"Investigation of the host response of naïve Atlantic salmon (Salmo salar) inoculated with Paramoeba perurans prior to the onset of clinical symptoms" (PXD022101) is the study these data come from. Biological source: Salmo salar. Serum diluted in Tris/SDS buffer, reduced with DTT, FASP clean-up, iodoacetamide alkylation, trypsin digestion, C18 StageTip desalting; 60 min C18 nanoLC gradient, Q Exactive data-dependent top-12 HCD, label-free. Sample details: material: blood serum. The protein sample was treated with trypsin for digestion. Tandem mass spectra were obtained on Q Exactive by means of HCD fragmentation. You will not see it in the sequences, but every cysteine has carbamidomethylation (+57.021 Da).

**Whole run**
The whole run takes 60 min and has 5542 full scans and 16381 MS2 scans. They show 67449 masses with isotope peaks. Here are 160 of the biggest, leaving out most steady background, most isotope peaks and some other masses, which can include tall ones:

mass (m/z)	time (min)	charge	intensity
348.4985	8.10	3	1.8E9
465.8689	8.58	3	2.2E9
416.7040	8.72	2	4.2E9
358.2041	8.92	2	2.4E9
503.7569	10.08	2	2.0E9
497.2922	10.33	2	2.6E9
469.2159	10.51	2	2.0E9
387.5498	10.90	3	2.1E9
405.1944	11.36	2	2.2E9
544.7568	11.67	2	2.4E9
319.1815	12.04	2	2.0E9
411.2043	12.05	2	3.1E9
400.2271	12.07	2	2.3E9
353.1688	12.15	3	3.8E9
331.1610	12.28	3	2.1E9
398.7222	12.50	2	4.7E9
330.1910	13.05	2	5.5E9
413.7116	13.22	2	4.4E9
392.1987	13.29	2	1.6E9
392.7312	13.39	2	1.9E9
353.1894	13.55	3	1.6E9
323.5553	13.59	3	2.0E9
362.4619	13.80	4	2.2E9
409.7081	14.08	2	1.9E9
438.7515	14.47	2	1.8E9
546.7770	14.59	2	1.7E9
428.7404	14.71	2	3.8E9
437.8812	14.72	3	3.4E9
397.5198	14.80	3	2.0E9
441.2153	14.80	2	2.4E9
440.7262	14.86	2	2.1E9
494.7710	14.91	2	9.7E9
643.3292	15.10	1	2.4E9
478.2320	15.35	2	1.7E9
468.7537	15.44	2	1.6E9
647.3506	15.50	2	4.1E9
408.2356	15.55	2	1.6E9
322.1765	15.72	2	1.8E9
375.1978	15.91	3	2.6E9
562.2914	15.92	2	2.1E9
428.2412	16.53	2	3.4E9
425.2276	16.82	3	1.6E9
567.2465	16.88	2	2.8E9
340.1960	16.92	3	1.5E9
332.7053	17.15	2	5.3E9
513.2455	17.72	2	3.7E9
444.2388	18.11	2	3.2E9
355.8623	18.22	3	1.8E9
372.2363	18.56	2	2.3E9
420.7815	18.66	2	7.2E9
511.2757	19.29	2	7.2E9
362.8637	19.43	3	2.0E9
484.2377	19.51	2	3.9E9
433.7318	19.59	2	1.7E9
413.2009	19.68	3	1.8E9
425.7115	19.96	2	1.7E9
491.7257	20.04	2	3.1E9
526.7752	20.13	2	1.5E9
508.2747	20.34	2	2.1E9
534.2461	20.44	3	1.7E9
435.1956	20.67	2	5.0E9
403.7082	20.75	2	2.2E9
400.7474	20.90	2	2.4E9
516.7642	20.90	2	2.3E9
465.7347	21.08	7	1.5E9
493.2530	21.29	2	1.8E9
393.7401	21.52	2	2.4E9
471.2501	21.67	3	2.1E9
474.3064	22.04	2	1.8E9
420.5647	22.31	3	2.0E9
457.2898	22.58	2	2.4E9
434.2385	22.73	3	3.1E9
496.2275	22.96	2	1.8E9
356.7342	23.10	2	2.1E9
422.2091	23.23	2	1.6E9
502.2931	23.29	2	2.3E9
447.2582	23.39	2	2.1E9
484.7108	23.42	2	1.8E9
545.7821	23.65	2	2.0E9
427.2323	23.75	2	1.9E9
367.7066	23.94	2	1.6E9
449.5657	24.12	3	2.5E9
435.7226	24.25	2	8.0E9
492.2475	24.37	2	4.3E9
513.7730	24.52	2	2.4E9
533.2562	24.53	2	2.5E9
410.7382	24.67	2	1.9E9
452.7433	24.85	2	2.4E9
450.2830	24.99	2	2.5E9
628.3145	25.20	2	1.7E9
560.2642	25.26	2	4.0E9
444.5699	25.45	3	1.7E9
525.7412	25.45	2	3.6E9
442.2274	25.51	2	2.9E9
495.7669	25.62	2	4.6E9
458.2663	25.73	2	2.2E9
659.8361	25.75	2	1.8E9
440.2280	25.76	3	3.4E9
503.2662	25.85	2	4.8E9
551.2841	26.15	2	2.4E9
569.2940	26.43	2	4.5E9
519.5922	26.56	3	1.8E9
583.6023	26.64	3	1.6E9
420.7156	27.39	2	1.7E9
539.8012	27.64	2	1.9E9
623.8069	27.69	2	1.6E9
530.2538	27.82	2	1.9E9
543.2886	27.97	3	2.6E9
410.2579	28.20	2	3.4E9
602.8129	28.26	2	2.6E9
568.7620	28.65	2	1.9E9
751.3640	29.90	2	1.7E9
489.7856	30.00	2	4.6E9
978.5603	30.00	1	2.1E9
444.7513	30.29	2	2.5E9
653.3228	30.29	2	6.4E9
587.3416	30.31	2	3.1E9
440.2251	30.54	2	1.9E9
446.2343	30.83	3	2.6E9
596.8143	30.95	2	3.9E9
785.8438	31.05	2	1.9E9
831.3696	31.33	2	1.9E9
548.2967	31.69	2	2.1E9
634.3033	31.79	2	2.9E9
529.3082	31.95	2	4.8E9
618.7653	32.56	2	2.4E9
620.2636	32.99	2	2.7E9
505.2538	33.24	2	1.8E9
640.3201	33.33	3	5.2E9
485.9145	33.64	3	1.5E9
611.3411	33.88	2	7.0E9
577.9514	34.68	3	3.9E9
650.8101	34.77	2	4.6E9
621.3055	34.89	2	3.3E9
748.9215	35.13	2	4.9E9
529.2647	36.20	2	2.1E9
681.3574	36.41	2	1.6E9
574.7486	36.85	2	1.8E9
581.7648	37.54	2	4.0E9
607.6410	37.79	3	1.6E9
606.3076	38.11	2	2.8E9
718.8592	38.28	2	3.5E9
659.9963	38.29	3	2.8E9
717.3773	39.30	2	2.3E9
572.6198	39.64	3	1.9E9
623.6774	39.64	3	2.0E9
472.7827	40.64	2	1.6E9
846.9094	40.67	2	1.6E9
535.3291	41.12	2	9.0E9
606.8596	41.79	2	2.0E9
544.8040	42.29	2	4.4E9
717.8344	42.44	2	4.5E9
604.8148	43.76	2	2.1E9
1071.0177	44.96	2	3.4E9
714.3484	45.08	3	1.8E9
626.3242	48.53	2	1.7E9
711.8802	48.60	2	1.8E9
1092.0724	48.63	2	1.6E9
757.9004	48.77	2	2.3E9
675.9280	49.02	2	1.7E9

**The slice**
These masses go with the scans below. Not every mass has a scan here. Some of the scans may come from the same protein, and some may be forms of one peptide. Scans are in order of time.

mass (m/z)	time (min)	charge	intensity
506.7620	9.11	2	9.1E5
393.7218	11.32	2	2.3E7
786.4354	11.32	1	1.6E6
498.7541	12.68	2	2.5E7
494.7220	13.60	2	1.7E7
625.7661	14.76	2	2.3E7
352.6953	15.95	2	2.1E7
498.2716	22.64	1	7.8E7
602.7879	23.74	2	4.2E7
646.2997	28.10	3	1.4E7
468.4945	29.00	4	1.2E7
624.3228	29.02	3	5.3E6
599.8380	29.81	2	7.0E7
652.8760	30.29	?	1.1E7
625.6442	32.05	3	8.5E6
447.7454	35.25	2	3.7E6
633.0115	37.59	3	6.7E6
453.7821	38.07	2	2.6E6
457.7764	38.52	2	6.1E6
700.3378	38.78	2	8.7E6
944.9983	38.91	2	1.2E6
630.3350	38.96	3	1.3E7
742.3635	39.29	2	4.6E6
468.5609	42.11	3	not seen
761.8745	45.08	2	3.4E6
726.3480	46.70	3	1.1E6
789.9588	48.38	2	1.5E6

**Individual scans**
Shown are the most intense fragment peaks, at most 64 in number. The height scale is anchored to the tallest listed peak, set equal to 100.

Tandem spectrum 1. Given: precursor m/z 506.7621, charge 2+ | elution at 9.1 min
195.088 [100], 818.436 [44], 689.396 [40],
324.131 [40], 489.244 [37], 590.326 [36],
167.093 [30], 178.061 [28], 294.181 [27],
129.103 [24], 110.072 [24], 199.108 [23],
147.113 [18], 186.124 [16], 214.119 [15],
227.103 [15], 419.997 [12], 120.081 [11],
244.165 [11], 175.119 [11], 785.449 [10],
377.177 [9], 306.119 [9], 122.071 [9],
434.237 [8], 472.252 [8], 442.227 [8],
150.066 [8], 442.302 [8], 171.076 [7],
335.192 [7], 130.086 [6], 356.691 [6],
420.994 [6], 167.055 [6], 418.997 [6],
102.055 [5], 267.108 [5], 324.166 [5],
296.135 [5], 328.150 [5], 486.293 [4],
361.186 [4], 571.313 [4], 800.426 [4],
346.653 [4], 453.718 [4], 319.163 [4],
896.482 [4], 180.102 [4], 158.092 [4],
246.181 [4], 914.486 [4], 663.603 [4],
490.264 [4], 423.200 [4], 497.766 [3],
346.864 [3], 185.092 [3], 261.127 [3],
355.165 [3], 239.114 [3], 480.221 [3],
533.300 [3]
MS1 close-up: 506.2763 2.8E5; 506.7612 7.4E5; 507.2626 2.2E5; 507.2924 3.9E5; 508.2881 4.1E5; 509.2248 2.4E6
Assignment: GHEVGVTTGR
How sure: 99%
Alternative assignments: none
From: Adenylosuccinate synthetase isozyme 1 C (adss1c, B5DGM4) (or a close relative)
Peaks accounted for: {"imm E": 102.055, "imm H": 110.072, "y1-17": 158.092, "a2": 167.093, "y1": 175.119, "b2": 195.088, "int HE-28": 239.114, "int HE": 267.108, "a3": 296.135, "b3-18": 306.119, "b3": 324.131, "b4": 423.200, "y4": 434.237, "b5": 480.221, "y5": 533.300, "y6": 590.326, "y7": 689.396, "y8-18": 800.426, "y8": 818.436}

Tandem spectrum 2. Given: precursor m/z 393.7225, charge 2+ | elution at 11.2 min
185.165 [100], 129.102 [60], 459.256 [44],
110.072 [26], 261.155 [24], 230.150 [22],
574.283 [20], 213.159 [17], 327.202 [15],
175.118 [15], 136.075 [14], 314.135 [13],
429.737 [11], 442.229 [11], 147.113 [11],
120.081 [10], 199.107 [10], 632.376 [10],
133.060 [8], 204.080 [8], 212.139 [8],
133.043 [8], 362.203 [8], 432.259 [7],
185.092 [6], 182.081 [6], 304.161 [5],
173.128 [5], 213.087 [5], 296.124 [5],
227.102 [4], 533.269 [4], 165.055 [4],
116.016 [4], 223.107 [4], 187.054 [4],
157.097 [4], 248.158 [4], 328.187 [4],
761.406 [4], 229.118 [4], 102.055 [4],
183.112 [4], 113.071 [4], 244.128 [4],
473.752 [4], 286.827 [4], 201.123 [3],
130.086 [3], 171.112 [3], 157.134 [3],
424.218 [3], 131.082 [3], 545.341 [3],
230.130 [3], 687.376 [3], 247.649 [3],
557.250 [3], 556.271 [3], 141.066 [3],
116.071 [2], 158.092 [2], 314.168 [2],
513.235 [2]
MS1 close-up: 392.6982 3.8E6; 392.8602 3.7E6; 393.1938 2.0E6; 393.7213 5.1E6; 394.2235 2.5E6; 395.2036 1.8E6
Assignment: VIDPTKN
How sure: 99%
Alternative assignments: none
From: Protein Z-dependent protease inhibitor (serpina10b, A0A1S3SPJ9)
Peaks accounted for: {"y1": 133.060, "a2": 185.165, "b2": 213.159, "y4^2": 230.130, "y2-17": 244.128, "y2": 261.155, "int DPT-18": 296.124, "int DPT": 314.135, "int PTK": 327.202, "b3": 328.187, "y3": 362.203, "y4-17": 442.229, "y4": 459.256, "y5-18": 556.271, "y5-17": 557.250, "y5": 574.283}

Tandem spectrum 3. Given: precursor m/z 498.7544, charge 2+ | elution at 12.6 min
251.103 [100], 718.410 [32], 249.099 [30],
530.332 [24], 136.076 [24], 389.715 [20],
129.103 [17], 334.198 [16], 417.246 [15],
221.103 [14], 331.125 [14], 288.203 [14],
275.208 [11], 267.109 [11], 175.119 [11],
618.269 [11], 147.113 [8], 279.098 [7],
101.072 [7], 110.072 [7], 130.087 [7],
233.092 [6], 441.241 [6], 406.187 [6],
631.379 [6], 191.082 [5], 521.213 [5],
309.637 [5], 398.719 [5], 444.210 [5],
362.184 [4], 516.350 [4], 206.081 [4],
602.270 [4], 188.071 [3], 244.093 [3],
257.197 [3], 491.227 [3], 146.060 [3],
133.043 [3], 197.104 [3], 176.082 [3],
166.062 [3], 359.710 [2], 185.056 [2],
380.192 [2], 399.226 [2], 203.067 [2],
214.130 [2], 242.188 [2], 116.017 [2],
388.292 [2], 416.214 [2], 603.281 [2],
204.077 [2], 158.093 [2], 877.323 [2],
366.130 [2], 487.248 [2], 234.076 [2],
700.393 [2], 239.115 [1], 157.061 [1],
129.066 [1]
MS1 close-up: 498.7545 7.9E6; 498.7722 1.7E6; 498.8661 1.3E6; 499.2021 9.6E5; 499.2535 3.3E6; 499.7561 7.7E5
Assignment: DYSDQIKK
How sure: 99%
Alternative assignments: none
From: Protein Z-dependent protease inhibitor (serpina10b, A0A1S3SPJ9)
Peaks accounted for: {"imm Q": 101.072, "y1-18": 129.103, "y1-17": 130.087, "imm Y": 136.076, "y1": 147.113, "int SD-18": 185.056, "int SD": 203.067, "int IK": 242.188, "int DQ": 244.093, "a2": 251.103, "y2-18": 257.197, "y2": 275.208, "b2": 279.098, "int SDQ": 331.125, "y6^2": 359.710, "b3": 366.130, "y3": 388.292, "y7^2": 441.241, "int SDQI": 444.210, "y4": 516.350, "y5": 631.379, "y6-18": 700.393, "y6": 718.410}

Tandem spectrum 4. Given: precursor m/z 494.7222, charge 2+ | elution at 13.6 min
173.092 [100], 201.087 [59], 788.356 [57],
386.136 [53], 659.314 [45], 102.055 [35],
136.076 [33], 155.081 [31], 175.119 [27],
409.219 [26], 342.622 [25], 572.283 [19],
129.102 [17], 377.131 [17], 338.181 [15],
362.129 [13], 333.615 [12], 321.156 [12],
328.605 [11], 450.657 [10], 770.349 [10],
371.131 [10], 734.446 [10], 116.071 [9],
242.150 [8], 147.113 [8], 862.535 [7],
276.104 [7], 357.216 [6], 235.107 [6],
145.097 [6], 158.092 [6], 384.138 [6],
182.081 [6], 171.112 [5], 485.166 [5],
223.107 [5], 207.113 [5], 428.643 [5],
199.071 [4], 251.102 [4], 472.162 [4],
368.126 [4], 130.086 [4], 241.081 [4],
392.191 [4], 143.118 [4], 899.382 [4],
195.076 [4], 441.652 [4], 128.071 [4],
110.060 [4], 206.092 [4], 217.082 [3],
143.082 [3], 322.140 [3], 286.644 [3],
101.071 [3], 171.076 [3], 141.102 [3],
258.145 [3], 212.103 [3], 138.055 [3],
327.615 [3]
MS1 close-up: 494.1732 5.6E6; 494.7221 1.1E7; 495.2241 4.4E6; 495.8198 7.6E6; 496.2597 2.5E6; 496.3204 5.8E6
Assignment: AEESYAYR
How sure: 99%
Alternative assignments: none
From: C4b-binding protein alpha chain-like isoform X1 (LOC106612146, A0ABM3FA09)
Peaks accounted for: {"imm E": 102.055, "imm Y": 136.076, "y1-17": 158.092, "a2": 173.092, "y1": 175.119, "int ES-18": 199.071, "b2": 201.087, "int YA-28": 207.113, "int ES": 217.082, "int SY-28": 223.107, "int YA": 235.107, "int SY": 251.102, "y4^2": 286.644, "y2-17": 321.156, "int SYA": 322.140, "y2": 338.181, "y3-17": 392.191, "y3": 409.219, "y4": 572.283, "y5": 659.314, "y6-18": 770.349, "y6": 788.356, "y7-18": 899.382}

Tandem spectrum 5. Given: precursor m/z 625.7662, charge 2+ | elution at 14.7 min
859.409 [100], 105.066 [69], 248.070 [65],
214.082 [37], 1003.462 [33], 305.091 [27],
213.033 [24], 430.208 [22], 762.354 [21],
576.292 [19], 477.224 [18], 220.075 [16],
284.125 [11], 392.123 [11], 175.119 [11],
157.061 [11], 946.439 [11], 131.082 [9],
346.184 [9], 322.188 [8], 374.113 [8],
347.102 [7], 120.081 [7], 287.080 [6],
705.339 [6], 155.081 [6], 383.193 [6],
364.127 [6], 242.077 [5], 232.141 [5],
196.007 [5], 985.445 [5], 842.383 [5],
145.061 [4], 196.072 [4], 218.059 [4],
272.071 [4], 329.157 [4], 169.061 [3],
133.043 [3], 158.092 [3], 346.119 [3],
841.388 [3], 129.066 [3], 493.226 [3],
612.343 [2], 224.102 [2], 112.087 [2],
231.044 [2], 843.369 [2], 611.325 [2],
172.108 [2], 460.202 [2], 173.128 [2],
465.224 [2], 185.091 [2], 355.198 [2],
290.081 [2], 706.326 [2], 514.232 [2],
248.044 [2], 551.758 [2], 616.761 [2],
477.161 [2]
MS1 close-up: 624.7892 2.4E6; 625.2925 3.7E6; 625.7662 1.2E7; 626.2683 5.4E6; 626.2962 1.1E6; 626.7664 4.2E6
Assignment: SCGSPGEVMNGR
How sure: 99%
Alternative assignments: none
From: C4b-binding protein alpha chain-like isoform X1 (LOC106612146, A0ABM3FA09)
Peaks accounted for: {"imm R-17": 112.087, "imm C(cam)": 133.043, "int GS": 145.061, "int PG": 155.081, "y1-17": 158.092, "y1": 175.119, "int SP": 185.091, "int CG": 218.059, "a2": 220.075, "y2": 232.141, "b2": 248.070, "int PGE": 284.125, "b3-18": 287.080, "b3": 305.091, "y3-17": 329.157, "y3": 346.184, "a4": 364.127, "b4-18": 374.113, "int PGEV": 383.193, "b4": 392.123, "y8^2": 430.208, "y4-17": 460.202, "y4": 477.224, "y10-18^2": 493.226, "int PGEVM": 514.232, "y5": 576.292, "p-18^2": 616.761, "y6": 705.339, "y7": 762.354, "y8-17": 842.383, "y8": 859.409, "y9": 946.439, "y10-18": 985.445, "y10": 1003.462}

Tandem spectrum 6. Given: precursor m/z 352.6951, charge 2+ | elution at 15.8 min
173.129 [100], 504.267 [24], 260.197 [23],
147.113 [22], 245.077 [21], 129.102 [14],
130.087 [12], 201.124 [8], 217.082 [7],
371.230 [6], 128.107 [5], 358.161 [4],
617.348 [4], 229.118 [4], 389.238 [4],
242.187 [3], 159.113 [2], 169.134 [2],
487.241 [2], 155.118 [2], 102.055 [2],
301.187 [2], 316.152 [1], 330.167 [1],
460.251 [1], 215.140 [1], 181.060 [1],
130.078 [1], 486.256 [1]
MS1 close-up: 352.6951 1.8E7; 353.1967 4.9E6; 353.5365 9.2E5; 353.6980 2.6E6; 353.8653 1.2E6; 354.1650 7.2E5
Assignment: none found

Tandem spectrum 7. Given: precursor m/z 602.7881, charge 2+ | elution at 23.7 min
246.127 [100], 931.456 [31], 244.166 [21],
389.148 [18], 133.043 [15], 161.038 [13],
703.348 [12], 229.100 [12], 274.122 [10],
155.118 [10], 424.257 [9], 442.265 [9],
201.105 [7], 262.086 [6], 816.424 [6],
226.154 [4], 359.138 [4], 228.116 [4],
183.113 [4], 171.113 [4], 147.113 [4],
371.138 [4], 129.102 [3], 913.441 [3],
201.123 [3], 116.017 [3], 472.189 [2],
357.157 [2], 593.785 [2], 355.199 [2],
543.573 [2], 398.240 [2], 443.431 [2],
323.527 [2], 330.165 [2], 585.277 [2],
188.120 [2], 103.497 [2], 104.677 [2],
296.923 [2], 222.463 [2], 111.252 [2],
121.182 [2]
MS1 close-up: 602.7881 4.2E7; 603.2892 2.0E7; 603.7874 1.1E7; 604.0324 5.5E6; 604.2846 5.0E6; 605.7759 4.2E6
Assignment: CIDITCPTPK
How sure: 99%
Alternative assignments: none
From: C4b-binding protein alpha chain-like isoform X1 (LOC106612146, A0ABM3FA09)
Peaks accounted for: {"y1-18": 129.102, "a1": 133.043, "y1": 147.113, "y2-18": 226.154, "y2": 244.166, "a2": 246.127, "int TC": 262.086, "b2": 274.122, "int DIT": 330.165, "int TCP": 359.138, "b3-18": 371.138, "b3": 389.148, "y4-18": 424.257, "y4": 442.265, "b5-18": 585.277, "p-18^2": 593.785, "y6": 703.348, "y7": 816.424, "y8-18": 913.441, "y8": 931.456}

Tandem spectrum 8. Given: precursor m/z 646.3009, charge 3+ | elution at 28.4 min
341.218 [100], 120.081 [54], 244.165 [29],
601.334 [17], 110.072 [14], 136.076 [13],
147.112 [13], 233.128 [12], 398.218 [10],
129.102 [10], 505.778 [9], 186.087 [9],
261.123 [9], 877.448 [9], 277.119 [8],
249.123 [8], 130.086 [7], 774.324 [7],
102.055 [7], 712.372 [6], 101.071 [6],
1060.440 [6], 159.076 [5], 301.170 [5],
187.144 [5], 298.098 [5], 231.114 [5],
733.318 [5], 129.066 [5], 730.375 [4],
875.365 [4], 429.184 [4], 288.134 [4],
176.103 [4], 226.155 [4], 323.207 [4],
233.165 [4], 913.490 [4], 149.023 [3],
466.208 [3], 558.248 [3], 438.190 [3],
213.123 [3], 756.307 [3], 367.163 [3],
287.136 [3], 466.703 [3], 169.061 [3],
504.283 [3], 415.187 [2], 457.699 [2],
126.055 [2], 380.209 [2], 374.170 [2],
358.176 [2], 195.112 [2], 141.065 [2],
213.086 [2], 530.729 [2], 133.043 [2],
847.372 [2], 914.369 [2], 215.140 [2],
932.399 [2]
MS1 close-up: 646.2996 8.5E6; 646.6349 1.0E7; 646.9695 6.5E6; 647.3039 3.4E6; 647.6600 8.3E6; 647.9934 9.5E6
Assignment: FLHCSETGQFEPYPPK
How sure: 99%
Alternative assignments: none
From: C4b-binding protein alpha chain-like isoform X1 (LOC106612146, A0ABM3FA09)
Peaks accounted for: {"imm Q": 101.071, "imm E": 102.055, "imm H": 110.072, "imm F": 120.081, "y1-18": 129.102, "y1-17": 130.086, "imm C(cam)": 133.043, "imm Y": 136.076, "int TG-18": 141.065, "y1": 147.112, "int TG": 159.076, "int GQ": 186.087, "int PP": 195.112, "y2-18": 226.155, "int PY-28": 233.128, "a2": 233.165, "y2": 244.165, "int FE-28": 249.123, "int PY": 261.123, "int FE": 277.119, "int TGQ": 287.136, "int HC": 298.098, "y5^2": 301.170, "y3-18": 323.207, "y3": 341.218, "int PYP": 358.176, "int FEP": 374.170, "b3-18": 380.209, "b3": 398.218, "b7-18^2": 429.184, "b7^2": 438.190, "b8-18^2": 457.699, "b8^2": 466.703, "y4": 504.283, "b9^2": 530.729, "b4": 558.248, "y5": 601.334, "y6-18": 712.372, "y6": 730.375, "b6-18": 756.307, "b6": 774.324, "b14^2": 847.372, "b7": 875.365, "y7": 877.448, "b8": 932.399, "b9": 1060.440}

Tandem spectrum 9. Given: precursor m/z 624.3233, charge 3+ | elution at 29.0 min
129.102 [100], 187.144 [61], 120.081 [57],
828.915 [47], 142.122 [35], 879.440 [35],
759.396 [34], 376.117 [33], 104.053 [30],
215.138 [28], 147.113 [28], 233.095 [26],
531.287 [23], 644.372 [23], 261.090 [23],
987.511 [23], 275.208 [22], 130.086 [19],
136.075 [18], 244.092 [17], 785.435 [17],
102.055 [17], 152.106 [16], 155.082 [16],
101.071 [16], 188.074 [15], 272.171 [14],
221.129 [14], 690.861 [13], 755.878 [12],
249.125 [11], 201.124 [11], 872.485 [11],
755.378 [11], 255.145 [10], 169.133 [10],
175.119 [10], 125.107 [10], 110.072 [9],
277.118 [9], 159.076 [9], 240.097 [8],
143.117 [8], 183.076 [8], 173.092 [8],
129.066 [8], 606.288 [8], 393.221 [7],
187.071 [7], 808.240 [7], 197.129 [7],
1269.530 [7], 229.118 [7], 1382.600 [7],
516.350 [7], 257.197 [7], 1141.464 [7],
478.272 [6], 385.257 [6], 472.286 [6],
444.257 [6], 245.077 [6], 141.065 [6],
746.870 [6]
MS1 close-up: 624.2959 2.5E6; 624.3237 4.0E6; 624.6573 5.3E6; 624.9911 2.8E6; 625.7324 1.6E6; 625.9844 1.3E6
Compared with scan 3, the neutral mass is about 874.45 Da heavier. The peaks in common include scan 3's y1, y2 and y4.
Assignment: LTFEVERDYSDQIKK
How sure: 99%
Alternative assignments: none
From: Protein Z-dependent protease inhibitor (serpina10b, A0A1S3SPJ9)
Peaks accounted for: {"imm Q": 101.071, "imm E": 102.055, "imm F": 120.081, "y1-18": 129.102, "y1-17": 130.086, "imm Y": 136.075, "y1": 147.113, "a2": 187.144, "b2-18": 197.129, "b2": 215.138, "y2-18": 257.197, "y2": 275.208, "y4": 516.350, "y11^2": 690.861, "y12-17^2": 746.870, "y12^2": 755.378, "y12^2 iso1": 755.878, "y13^2": 828.915, "y14^2": 879.440}

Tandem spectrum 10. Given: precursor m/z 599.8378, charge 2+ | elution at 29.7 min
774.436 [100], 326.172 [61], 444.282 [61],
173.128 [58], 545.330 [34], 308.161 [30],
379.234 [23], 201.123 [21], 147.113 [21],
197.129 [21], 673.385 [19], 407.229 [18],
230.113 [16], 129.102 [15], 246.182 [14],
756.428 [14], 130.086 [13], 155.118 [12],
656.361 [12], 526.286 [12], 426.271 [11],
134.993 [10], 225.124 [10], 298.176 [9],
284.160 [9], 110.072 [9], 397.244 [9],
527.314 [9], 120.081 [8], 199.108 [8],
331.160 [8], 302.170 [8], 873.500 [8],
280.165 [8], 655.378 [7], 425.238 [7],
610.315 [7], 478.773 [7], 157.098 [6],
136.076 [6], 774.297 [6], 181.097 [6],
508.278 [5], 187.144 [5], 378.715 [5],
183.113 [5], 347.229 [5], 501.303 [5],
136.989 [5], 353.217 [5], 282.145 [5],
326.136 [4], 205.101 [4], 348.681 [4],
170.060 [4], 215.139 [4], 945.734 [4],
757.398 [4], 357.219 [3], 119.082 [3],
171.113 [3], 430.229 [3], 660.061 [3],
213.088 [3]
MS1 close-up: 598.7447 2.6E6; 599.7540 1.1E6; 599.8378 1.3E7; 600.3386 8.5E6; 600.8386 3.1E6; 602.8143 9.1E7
Assignment: none found

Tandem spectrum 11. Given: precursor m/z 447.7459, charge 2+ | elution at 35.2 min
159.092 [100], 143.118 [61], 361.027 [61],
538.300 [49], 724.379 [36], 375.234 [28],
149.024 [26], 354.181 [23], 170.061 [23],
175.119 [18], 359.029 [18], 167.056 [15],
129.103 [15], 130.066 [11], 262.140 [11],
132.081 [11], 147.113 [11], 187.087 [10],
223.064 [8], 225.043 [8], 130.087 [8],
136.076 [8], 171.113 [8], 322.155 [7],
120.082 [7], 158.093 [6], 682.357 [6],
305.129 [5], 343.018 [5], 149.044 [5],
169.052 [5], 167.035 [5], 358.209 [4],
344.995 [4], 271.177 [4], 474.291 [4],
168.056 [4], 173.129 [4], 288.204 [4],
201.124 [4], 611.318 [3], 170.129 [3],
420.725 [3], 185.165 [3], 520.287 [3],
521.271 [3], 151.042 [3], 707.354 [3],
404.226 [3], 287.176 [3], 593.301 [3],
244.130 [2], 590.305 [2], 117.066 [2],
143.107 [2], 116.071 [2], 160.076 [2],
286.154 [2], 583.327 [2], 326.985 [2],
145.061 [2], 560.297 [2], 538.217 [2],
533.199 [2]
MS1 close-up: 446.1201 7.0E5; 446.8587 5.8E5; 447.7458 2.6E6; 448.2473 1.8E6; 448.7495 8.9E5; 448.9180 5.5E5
Assignment: GLWYSLR
How sure: 99%
Alternative assignments: none
From: Fibrinogen like 1B (fgl1b, A0ABM3EQU2)
Peaks accounted for: {"imm Y": 136.076, "a2": 143.118, "y1-17": 158.093, "imm W": 159.092, "b2": 171.113, "int SL-28": 173.129, "y1": 175.119, "int SL": 201.124, "y2-17": 271.177, "y2": 288.204, "y5-17^2": 354.181, "y3-17": 358.209, "y3": 375.234, "y4-18": 520.287, "y4-17": 521.271, "y4": 538.300, "y5-17": 707.354, "y5": 724.379}

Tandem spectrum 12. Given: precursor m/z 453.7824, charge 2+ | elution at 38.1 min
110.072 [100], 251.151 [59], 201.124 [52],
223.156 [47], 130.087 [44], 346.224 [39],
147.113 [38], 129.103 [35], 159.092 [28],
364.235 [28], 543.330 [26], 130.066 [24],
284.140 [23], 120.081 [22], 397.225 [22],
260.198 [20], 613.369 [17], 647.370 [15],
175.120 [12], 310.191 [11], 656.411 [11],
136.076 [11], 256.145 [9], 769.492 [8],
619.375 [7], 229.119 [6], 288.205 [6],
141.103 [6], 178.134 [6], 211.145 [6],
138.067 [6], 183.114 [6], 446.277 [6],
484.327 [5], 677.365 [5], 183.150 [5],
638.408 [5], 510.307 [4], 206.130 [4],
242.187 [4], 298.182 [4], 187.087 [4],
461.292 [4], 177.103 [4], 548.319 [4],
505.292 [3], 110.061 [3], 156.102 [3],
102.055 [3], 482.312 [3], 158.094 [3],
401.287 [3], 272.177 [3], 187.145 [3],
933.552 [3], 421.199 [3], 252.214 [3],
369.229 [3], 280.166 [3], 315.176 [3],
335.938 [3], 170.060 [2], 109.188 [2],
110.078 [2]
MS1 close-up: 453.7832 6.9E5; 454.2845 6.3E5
Assignment: HLPLWLK
How sure: 50%
Alternative assignments: HLLPWLK (50%)
From: G-protein coupled receptor 160 (LOC106566960, A0A1S3LKU9), if the peptide is right
Peaks accounted for (top candidate): {"imm H": 110.072, "y1-18": 129.103, "y1-17": 130.087, "y1": 147.113, "imm W": 159.092, "int LP-28": 183.150, "int LP": 211.145, "a2": 223.156, "y2-18": 242.187, "b2": 251.151, "y2": 260.198, "int PLW": 397.225, "y3": 446.277, "b4": 461.292, "int LPLW": 510.307, "a5": 619.375, "b5": 647.370, "y5": 656.411, "y6": 769.492}

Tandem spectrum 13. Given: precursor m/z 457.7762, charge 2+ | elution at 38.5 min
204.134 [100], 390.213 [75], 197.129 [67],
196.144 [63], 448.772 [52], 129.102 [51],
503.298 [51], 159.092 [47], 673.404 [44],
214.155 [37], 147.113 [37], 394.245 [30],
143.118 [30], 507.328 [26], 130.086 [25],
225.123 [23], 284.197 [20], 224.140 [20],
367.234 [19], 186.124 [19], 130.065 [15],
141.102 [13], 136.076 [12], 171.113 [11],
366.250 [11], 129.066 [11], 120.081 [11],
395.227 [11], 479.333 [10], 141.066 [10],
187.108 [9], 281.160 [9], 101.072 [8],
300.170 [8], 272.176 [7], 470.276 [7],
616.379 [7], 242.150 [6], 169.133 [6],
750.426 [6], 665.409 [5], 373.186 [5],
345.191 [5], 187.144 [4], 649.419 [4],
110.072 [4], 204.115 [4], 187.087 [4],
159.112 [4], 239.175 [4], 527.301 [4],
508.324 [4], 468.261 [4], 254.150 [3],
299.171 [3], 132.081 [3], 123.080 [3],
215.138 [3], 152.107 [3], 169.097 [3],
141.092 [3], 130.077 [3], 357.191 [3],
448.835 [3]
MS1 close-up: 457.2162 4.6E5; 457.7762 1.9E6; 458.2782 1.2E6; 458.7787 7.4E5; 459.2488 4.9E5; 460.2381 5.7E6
Assignment: QLGLLWGK
How sure: 99%
Alternative assignments: none
From: High mobility group protein B2 (LOC106602389, A0A1S3REB9)
Peaks accounted for: {"a1": 101.072, "y1-18": 129.102, "y1-17": 130.086, "int LG-28": 143.118, "y1": 147.113, "imm W": 159.092, "int LG": 171.113, "y2-18": 186.124, "y2-17": 187.108, "y2": 204.134, "a2": 214.155, "b2-18": 224.140, "b2-17": 225.123, "b2": 242.150, "int LW-28": 272.176, "b3-18": 281.160, "int LGL": 284.197, "b3": 299.171, "int LW": 300.170, "int LWG": 357.191, "y3-17": 373.186, "y3": 390.213, "b4-18": 394.245, "b4-17": 395.227, "p-18^2": 448.772, "int GLLW": 470.276, "y4": 503.298, "b5-18": 507.328, "y5": 616.379, "y6": 673.404, "b7-18": 750.426}

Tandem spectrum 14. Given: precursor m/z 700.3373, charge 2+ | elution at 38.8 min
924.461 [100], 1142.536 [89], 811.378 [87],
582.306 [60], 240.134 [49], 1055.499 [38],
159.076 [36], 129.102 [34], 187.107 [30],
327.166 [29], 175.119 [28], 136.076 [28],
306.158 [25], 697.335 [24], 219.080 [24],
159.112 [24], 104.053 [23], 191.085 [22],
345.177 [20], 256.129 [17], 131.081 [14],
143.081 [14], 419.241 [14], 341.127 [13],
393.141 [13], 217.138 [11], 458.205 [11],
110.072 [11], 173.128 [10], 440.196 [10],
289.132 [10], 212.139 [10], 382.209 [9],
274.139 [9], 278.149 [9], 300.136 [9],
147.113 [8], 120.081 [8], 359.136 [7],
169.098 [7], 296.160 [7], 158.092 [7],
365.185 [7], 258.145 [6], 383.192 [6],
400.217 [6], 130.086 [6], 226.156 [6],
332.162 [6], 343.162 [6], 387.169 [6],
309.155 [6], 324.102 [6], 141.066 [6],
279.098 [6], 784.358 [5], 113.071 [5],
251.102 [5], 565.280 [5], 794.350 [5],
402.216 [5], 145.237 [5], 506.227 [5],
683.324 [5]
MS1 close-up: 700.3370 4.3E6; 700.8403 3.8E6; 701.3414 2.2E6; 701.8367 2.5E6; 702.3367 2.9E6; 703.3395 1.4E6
Assignment: ASVSMINDYIMR
How sure: 99%
Alternative assignments: none
From: a variant or close relative of Protein Z-dependent protease inhibitor (serpina10b, A0A1S3SPJ9)
Peaks accounted for: {"imm M": 104.053, "a2": 131.081, "imm Y": 136.076, "b2-18": 141.066, "y1-17": 158.092, "b2": 159.076, "int SV-28": 159.112, "int SV-18": 169.098, "y1": 175.119, "int SV": 187.107, "int SM-28": 191.085, "int SM": 219.080, "b3-18": 240.134, "int DY-28": 251.102, "int SVS-18": 256.129, "b3": 258.145, "int SVS": 274.139, "int DY": 279.098, "y2-17": 289.132, "y2": 306.158, "b4-18": 327.166, "int SMI": 332.162, "int IND": 343.162, "b4": 345.177, "int NDY": 393.141, "y3-17": 402.216, "y3": 419.241, "b5-18": 458.205, "int INDY": 506.227, "y4-17": 565.280, "y4": 582.306, "y5": 697.335, "y6-17": 794.350, "y6": 811.378, "y7": 924.461, "y8": 1055.499, "y9": 1142.536}

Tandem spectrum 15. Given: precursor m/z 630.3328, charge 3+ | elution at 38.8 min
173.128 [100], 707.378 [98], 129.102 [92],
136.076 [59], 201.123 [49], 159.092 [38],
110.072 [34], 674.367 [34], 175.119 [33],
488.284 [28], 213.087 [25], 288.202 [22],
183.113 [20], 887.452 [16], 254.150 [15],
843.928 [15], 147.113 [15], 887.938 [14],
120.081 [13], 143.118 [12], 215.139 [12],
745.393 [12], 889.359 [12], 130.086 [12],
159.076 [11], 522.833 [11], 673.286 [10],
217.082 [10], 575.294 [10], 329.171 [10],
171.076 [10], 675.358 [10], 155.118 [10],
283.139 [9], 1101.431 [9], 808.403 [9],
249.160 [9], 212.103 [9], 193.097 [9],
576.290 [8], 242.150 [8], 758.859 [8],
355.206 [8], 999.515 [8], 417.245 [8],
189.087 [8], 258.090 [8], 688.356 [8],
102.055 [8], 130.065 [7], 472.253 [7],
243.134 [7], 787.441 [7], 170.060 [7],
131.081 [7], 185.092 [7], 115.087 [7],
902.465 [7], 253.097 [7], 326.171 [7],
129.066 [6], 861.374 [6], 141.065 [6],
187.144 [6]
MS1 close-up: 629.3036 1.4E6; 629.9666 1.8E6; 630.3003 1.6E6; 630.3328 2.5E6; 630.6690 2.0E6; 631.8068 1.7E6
Assignment: LSASDPCVLELEELRR selected as M+2
How sure: 85%
Alternative assignments: none
From: Fibrinogen like 1B (fgl1b, A0ABM3EQU2)
Peaks accounted for: {"imm E": 102.055, "a2": 173.128, "y1": 175.119, "b2-18": 183.113, "b2": 201.123, "b3-18": 254.150, "y11^2": 707.378, "y13^2": 808.403, "y14^2": 843.928}

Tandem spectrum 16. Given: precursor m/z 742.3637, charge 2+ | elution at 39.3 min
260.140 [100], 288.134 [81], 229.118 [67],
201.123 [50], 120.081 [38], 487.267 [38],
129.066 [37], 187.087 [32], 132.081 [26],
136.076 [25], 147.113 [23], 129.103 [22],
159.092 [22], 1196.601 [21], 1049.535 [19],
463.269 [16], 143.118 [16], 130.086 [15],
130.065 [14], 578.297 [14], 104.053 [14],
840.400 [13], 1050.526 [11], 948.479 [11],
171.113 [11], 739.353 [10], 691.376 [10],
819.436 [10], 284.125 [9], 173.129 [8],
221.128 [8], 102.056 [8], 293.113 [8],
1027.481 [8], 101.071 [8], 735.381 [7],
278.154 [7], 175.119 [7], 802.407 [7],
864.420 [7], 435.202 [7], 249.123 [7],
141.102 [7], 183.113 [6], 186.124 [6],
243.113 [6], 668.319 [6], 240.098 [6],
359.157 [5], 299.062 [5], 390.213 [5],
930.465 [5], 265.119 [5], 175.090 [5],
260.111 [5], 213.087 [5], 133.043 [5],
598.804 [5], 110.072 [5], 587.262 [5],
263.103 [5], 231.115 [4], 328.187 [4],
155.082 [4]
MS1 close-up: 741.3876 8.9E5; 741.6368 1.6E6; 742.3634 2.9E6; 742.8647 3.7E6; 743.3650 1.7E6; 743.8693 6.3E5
Assignment: VEVEYETFPGWK
How sure: 90%
Alternative assignments: none
From: Adenylosuccinate synthetase isozyme 1 C (adss1c, B5DGM4)
Peaks accounted for: {"imm E": 102.056, "imm F": 120.081, "y1-18": 129.103, "y1-17": 130.086, "imm Y": 136.076, "y1": 147.113, "imm W": 159.092, "a2": 201.123, "b2": 229.118, "b3": 328.187, "y3": 390.213, "y4": 487.267, "y6": 735.381, "y7": 864.420, "y8": 1027.481}

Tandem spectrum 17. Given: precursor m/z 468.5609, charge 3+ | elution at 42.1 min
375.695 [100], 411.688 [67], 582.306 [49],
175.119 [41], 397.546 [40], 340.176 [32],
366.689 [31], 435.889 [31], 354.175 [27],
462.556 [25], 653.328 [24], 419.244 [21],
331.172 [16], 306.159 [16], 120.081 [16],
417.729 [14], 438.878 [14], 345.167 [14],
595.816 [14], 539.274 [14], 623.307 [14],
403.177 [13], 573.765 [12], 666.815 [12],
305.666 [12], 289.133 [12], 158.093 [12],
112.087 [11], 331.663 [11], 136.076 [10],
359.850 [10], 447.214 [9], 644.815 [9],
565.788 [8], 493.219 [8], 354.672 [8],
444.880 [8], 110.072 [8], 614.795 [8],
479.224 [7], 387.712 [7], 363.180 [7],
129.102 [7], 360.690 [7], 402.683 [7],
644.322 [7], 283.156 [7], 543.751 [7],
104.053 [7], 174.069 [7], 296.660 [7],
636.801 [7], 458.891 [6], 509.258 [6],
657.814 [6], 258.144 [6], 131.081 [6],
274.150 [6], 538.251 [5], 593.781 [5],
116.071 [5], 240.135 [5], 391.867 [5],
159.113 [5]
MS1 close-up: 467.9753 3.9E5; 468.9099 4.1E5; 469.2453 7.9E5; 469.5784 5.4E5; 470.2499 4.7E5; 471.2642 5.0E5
Assignment: ASVALINDYIMR, carrying a calcium ion in place of two protons (+37.947 Da) at an undetermined site
How sure: 90%
Alternative assignments: none
From: Protein Z-dependent protease inhibitor (serpina10b, A0A1S3SPJ9)
Peaks accounted for: {"imm M": 104.053, "imm R-17": 112.087, "a2": 131.081, "imm Y": 136.076, "y1-17": 158.093, "y1": 175.119, "b3-18": 240.135, "b3": 258.144, "y2-17": 289.133, "y2": 306.159, "y3": 419.244, "y11^3": 444.880, "p-18^3": 462.556, "y8^2": 538.251, "y9^2": 573.765, "y4": 582.306, "y10-17^2": 614.795, "y10^2": 623.307, "y11-18^2": 657.814, "y11^2": 666.815}

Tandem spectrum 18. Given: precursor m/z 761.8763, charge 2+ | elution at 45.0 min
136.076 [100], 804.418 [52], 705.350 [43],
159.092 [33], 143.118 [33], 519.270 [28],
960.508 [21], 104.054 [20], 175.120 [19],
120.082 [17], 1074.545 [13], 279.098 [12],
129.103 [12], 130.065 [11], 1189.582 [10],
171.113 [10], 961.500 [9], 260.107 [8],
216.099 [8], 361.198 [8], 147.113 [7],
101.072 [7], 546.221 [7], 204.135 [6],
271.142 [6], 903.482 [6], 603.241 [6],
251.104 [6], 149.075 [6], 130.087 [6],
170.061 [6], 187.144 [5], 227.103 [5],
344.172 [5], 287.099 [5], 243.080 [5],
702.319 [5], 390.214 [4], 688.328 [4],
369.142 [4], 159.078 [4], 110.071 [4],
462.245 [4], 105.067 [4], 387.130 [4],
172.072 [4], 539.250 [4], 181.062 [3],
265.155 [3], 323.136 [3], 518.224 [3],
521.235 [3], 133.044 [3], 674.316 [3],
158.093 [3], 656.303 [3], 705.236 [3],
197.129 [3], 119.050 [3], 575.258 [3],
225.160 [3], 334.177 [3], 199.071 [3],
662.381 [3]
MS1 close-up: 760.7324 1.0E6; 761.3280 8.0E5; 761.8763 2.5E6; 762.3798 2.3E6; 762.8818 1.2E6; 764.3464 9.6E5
Assignment: GLYDNGVVWGTWR
How sure: 99%
Alternative assignments: none
From: Fibrinogen like 1B (fgl1b, A0ABM3EQU2)
Peaks accounted for: {"imm Y": 136.076, "a2": 143.118, "y1-17": 158.093, "int GT": 159.078, "imm W": 159.092, "b2": 171.113, "int NG": 172.072, "y1": 175.120, "int YD-28": 251.104, "int NGV": 271.142, "int YD": 279.098, "int DNG": 287.099, "b3": 334.177, "y2-17": 344.172, "y2": 361.198, "y3": 462.245, "y4": 519.270, "b5-17": 546.221, "b6-17": 603.241, "y5-17": 688.328, "b7-17": 702.319, "y5": 705.350, "y6": 804.418, "y7": 903.482, "y8": 960.508, "y9": 1074.545, "y10": 1189.582}

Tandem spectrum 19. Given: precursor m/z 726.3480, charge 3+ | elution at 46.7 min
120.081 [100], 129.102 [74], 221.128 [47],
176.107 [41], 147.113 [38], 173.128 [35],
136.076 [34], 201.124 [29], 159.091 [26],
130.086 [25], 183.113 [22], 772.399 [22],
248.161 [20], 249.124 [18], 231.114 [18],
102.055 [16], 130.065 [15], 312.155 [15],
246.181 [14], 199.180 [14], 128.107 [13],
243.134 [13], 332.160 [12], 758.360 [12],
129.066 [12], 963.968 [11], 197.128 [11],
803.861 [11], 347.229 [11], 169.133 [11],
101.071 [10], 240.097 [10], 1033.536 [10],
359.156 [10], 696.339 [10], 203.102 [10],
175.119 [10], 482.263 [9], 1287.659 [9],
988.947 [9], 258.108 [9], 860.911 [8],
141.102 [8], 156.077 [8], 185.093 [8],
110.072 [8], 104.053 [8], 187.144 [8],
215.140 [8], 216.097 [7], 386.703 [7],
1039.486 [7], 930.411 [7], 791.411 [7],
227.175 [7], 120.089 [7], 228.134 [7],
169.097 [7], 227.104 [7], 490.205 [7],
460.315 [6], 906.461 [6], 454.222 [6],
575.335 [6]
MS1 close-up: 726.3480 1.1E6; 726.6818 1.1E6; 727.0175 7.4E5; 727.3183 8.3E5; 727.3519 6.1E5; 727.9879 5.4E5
Assignment: VTEQLIEAINNGDFEAYTK, carrying a sodium ion in place of a proton (+21.982 Da) at an undetermined site
How sure: 90%
Alternative assignments: none
From: Calcium/calmodulin-dependent protein kinase type II delta chain (KCC2D, C0PUT9)
Peaks accounted for: {"imm Q": 101.071, "imm E": 102.055, "imm F": 120.081, "y1-18": 129.102, "y1-17": 130.086, "imm Y": 136.076, "y1": 147.113, "a2": 173.128, "b2-18": 183.113, "b2": 201.124, "y2": 248.161, "b3-18": 312.155, "int TEQ": 359.156, "y4": 482.263, "y6": 758.360, "y14^2": 803.861, "b8": 906.461, "y8": 930.411, "y17^2": 988.947, "y18^2": 1039.486}

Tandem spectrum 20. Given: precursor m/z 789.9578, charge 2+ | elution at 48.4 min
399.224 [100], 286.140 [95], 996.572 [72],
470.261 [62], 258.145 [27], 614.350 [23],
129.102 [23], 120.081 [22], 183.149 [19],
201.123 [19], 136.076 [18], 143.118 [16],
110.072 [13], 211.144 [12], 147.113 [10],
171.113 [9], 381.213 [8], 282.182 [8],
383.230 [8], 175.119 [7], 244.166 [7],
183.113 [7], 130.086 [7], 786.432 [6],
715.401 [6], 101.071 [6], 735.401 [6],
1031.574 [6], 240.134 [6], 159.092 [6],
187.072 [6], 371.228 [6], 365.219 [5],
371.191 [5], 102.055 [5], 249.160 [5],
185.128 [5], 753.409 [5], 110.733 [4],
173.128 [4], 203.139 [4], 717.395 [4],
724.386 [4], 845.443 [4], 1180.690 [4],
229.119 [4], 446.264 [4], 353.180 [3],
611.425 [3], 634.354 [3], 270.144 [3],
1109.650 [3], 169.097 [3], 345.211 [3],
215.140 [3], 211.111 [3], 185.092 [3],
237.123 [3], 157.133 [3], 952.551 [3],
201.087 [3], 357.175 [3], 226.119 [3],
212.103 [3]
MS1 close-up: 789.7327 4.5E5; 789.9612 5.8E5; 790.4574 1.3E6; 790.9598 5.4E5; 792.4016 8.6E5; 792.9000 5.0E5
Assignment: [Acetyl]-SGVIAIPLATPATTPK
How sure: 99%
Alternative assignments: none
From: Histone H1 (H1, B9EMW6)
Peaks accounted for: {"a1": 102.055, "y1-18": 129.102, "y1-17": 130.086, "y1": 147.113, "int IA-28": 157.133, "int PA": 169.097, "int IP-28": 183.149, "int IA": 185.128, "b2": 187.072, "int IP": 211.144, "y2": 244.166, "a3": 258.145, "int ATP": 270.144, "int AIP": 282.182, "b3": 286.140, "y3": 345.211, "int TPAT": 371.191, "a4": 371.228, "b4-18": 381.213, "int PLAT": 383.230, "b4": 399.224, "y4": 446.264, "b5": 470.261, "y6": 614.350, "y7": 715.401, "y8": 786.432, "y10": 996.572, "y11": 1109.650, "y12": 1180.690}

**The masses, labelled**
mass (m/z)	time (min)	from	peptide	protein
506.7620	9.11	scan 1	GHEVGVTTGR	adss1c (or a close relative)
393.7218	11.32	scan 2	VIDPTKN	serpina10b
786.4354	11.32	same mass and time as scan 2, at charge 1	VIDPTKN	serpina10b
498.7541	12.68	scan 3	DYSDQIKK	serpina10b
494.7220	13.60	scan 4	AEESYAYR	C4b-binding protein alpha chain-like isoform X1 (A0ABM3FA09)
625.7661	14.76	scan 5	SCGSPGEVMNGR	C4b-binding protein alpha chain-like isoform X1 (A0ABM3FA09)
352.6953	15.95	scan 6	unknown	-
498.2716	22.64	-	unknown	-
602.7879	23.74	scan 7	CIDITCPTPK	C4b-binding protein alpha chain-like isoform X1 (A0ABM3FA09)
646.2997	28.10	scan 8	FLHCSETGQFEPYPPK	C4b-binding protein alpha chain-like isoform X1 (A0ABM3FA09)
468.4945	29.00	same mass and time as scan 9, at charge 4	LTFEVERDYSDQIKK	serpina10b
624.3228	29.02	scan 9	LTFEVERDYSDQIKK	serpina10b
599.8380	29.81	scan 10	unknown	-
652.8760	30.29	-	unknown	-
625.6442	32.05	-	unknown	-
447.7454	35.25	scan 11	GLWYSLR	fgl1b
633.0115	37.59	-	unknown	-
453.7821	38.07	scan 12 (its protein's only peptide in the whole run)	HLPLWLK (uncertain)	G-protein coupled receptor 160 (A0A1S3LKU9), if the peptide is right (rests on one peptide)
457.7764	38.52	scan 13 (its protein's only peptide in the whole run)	QLGLLWGK	High mobility group protein B2 (A0A1S3REB9) (rests on one peptide)
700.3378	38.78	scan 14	ASVSMINDYIMR	a variant or close relative of serpina10b
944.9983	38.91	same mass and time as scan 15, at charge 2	LSASDPCVLELEELRR selected as M+2	fgl1b
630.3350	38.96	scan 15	LSASDPCVLELEELRR selected as M+2	fgl1b
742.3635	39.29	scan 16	VEVEYETFPGWK	adss1c
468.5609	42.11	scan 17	ASVALINDYIMR and a calcium ion in place of two protons (+37.947 Da), position not fixed by the fragments	serpina10b
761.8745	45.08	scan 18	GLYDNGVVWGTWR	fgl1b
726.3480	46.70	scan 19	VTEQLIEAINNGDFEAYTK + a sodium ion in place of a proton (+21.982 Da) (site open)	KCC2D
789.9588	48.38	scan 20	[Acetyl]-SGVIAIPLATPATTPK	Histone H1 (B9EMW6)

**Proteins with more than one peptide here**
- Scans 1 and 16: 2 peptides of Adenylosuccinate synthetase isozyme 1 C (adss1c, B5DGM4). These scans cover residues 328-337 and 401-412 of its 459 residues. 1 of the peptides could also come from a close relative.
- Scans 2, 3, 9, 14 and 17: 5 peptides of Protein Z-dependent protease inhibitor (serpina10b, A0A1S3SPJ9) or of its close relatives.
- Scans 4, 5, 7 and 8: 4 peptides of C4b-binding protein alpha chain-like isoform X1 (LOC106612146, A0ABM3FA09). These scans cover residues 90-101, 164-171 and 189-214 of its 313 residues.
- Scans 11, 15 and 18: 3 peptides of Fibrinogen like 1B (fgl1b, A0ABM3EQU2). These scans cover residues 19-34 and 290-309 of its 333 residues.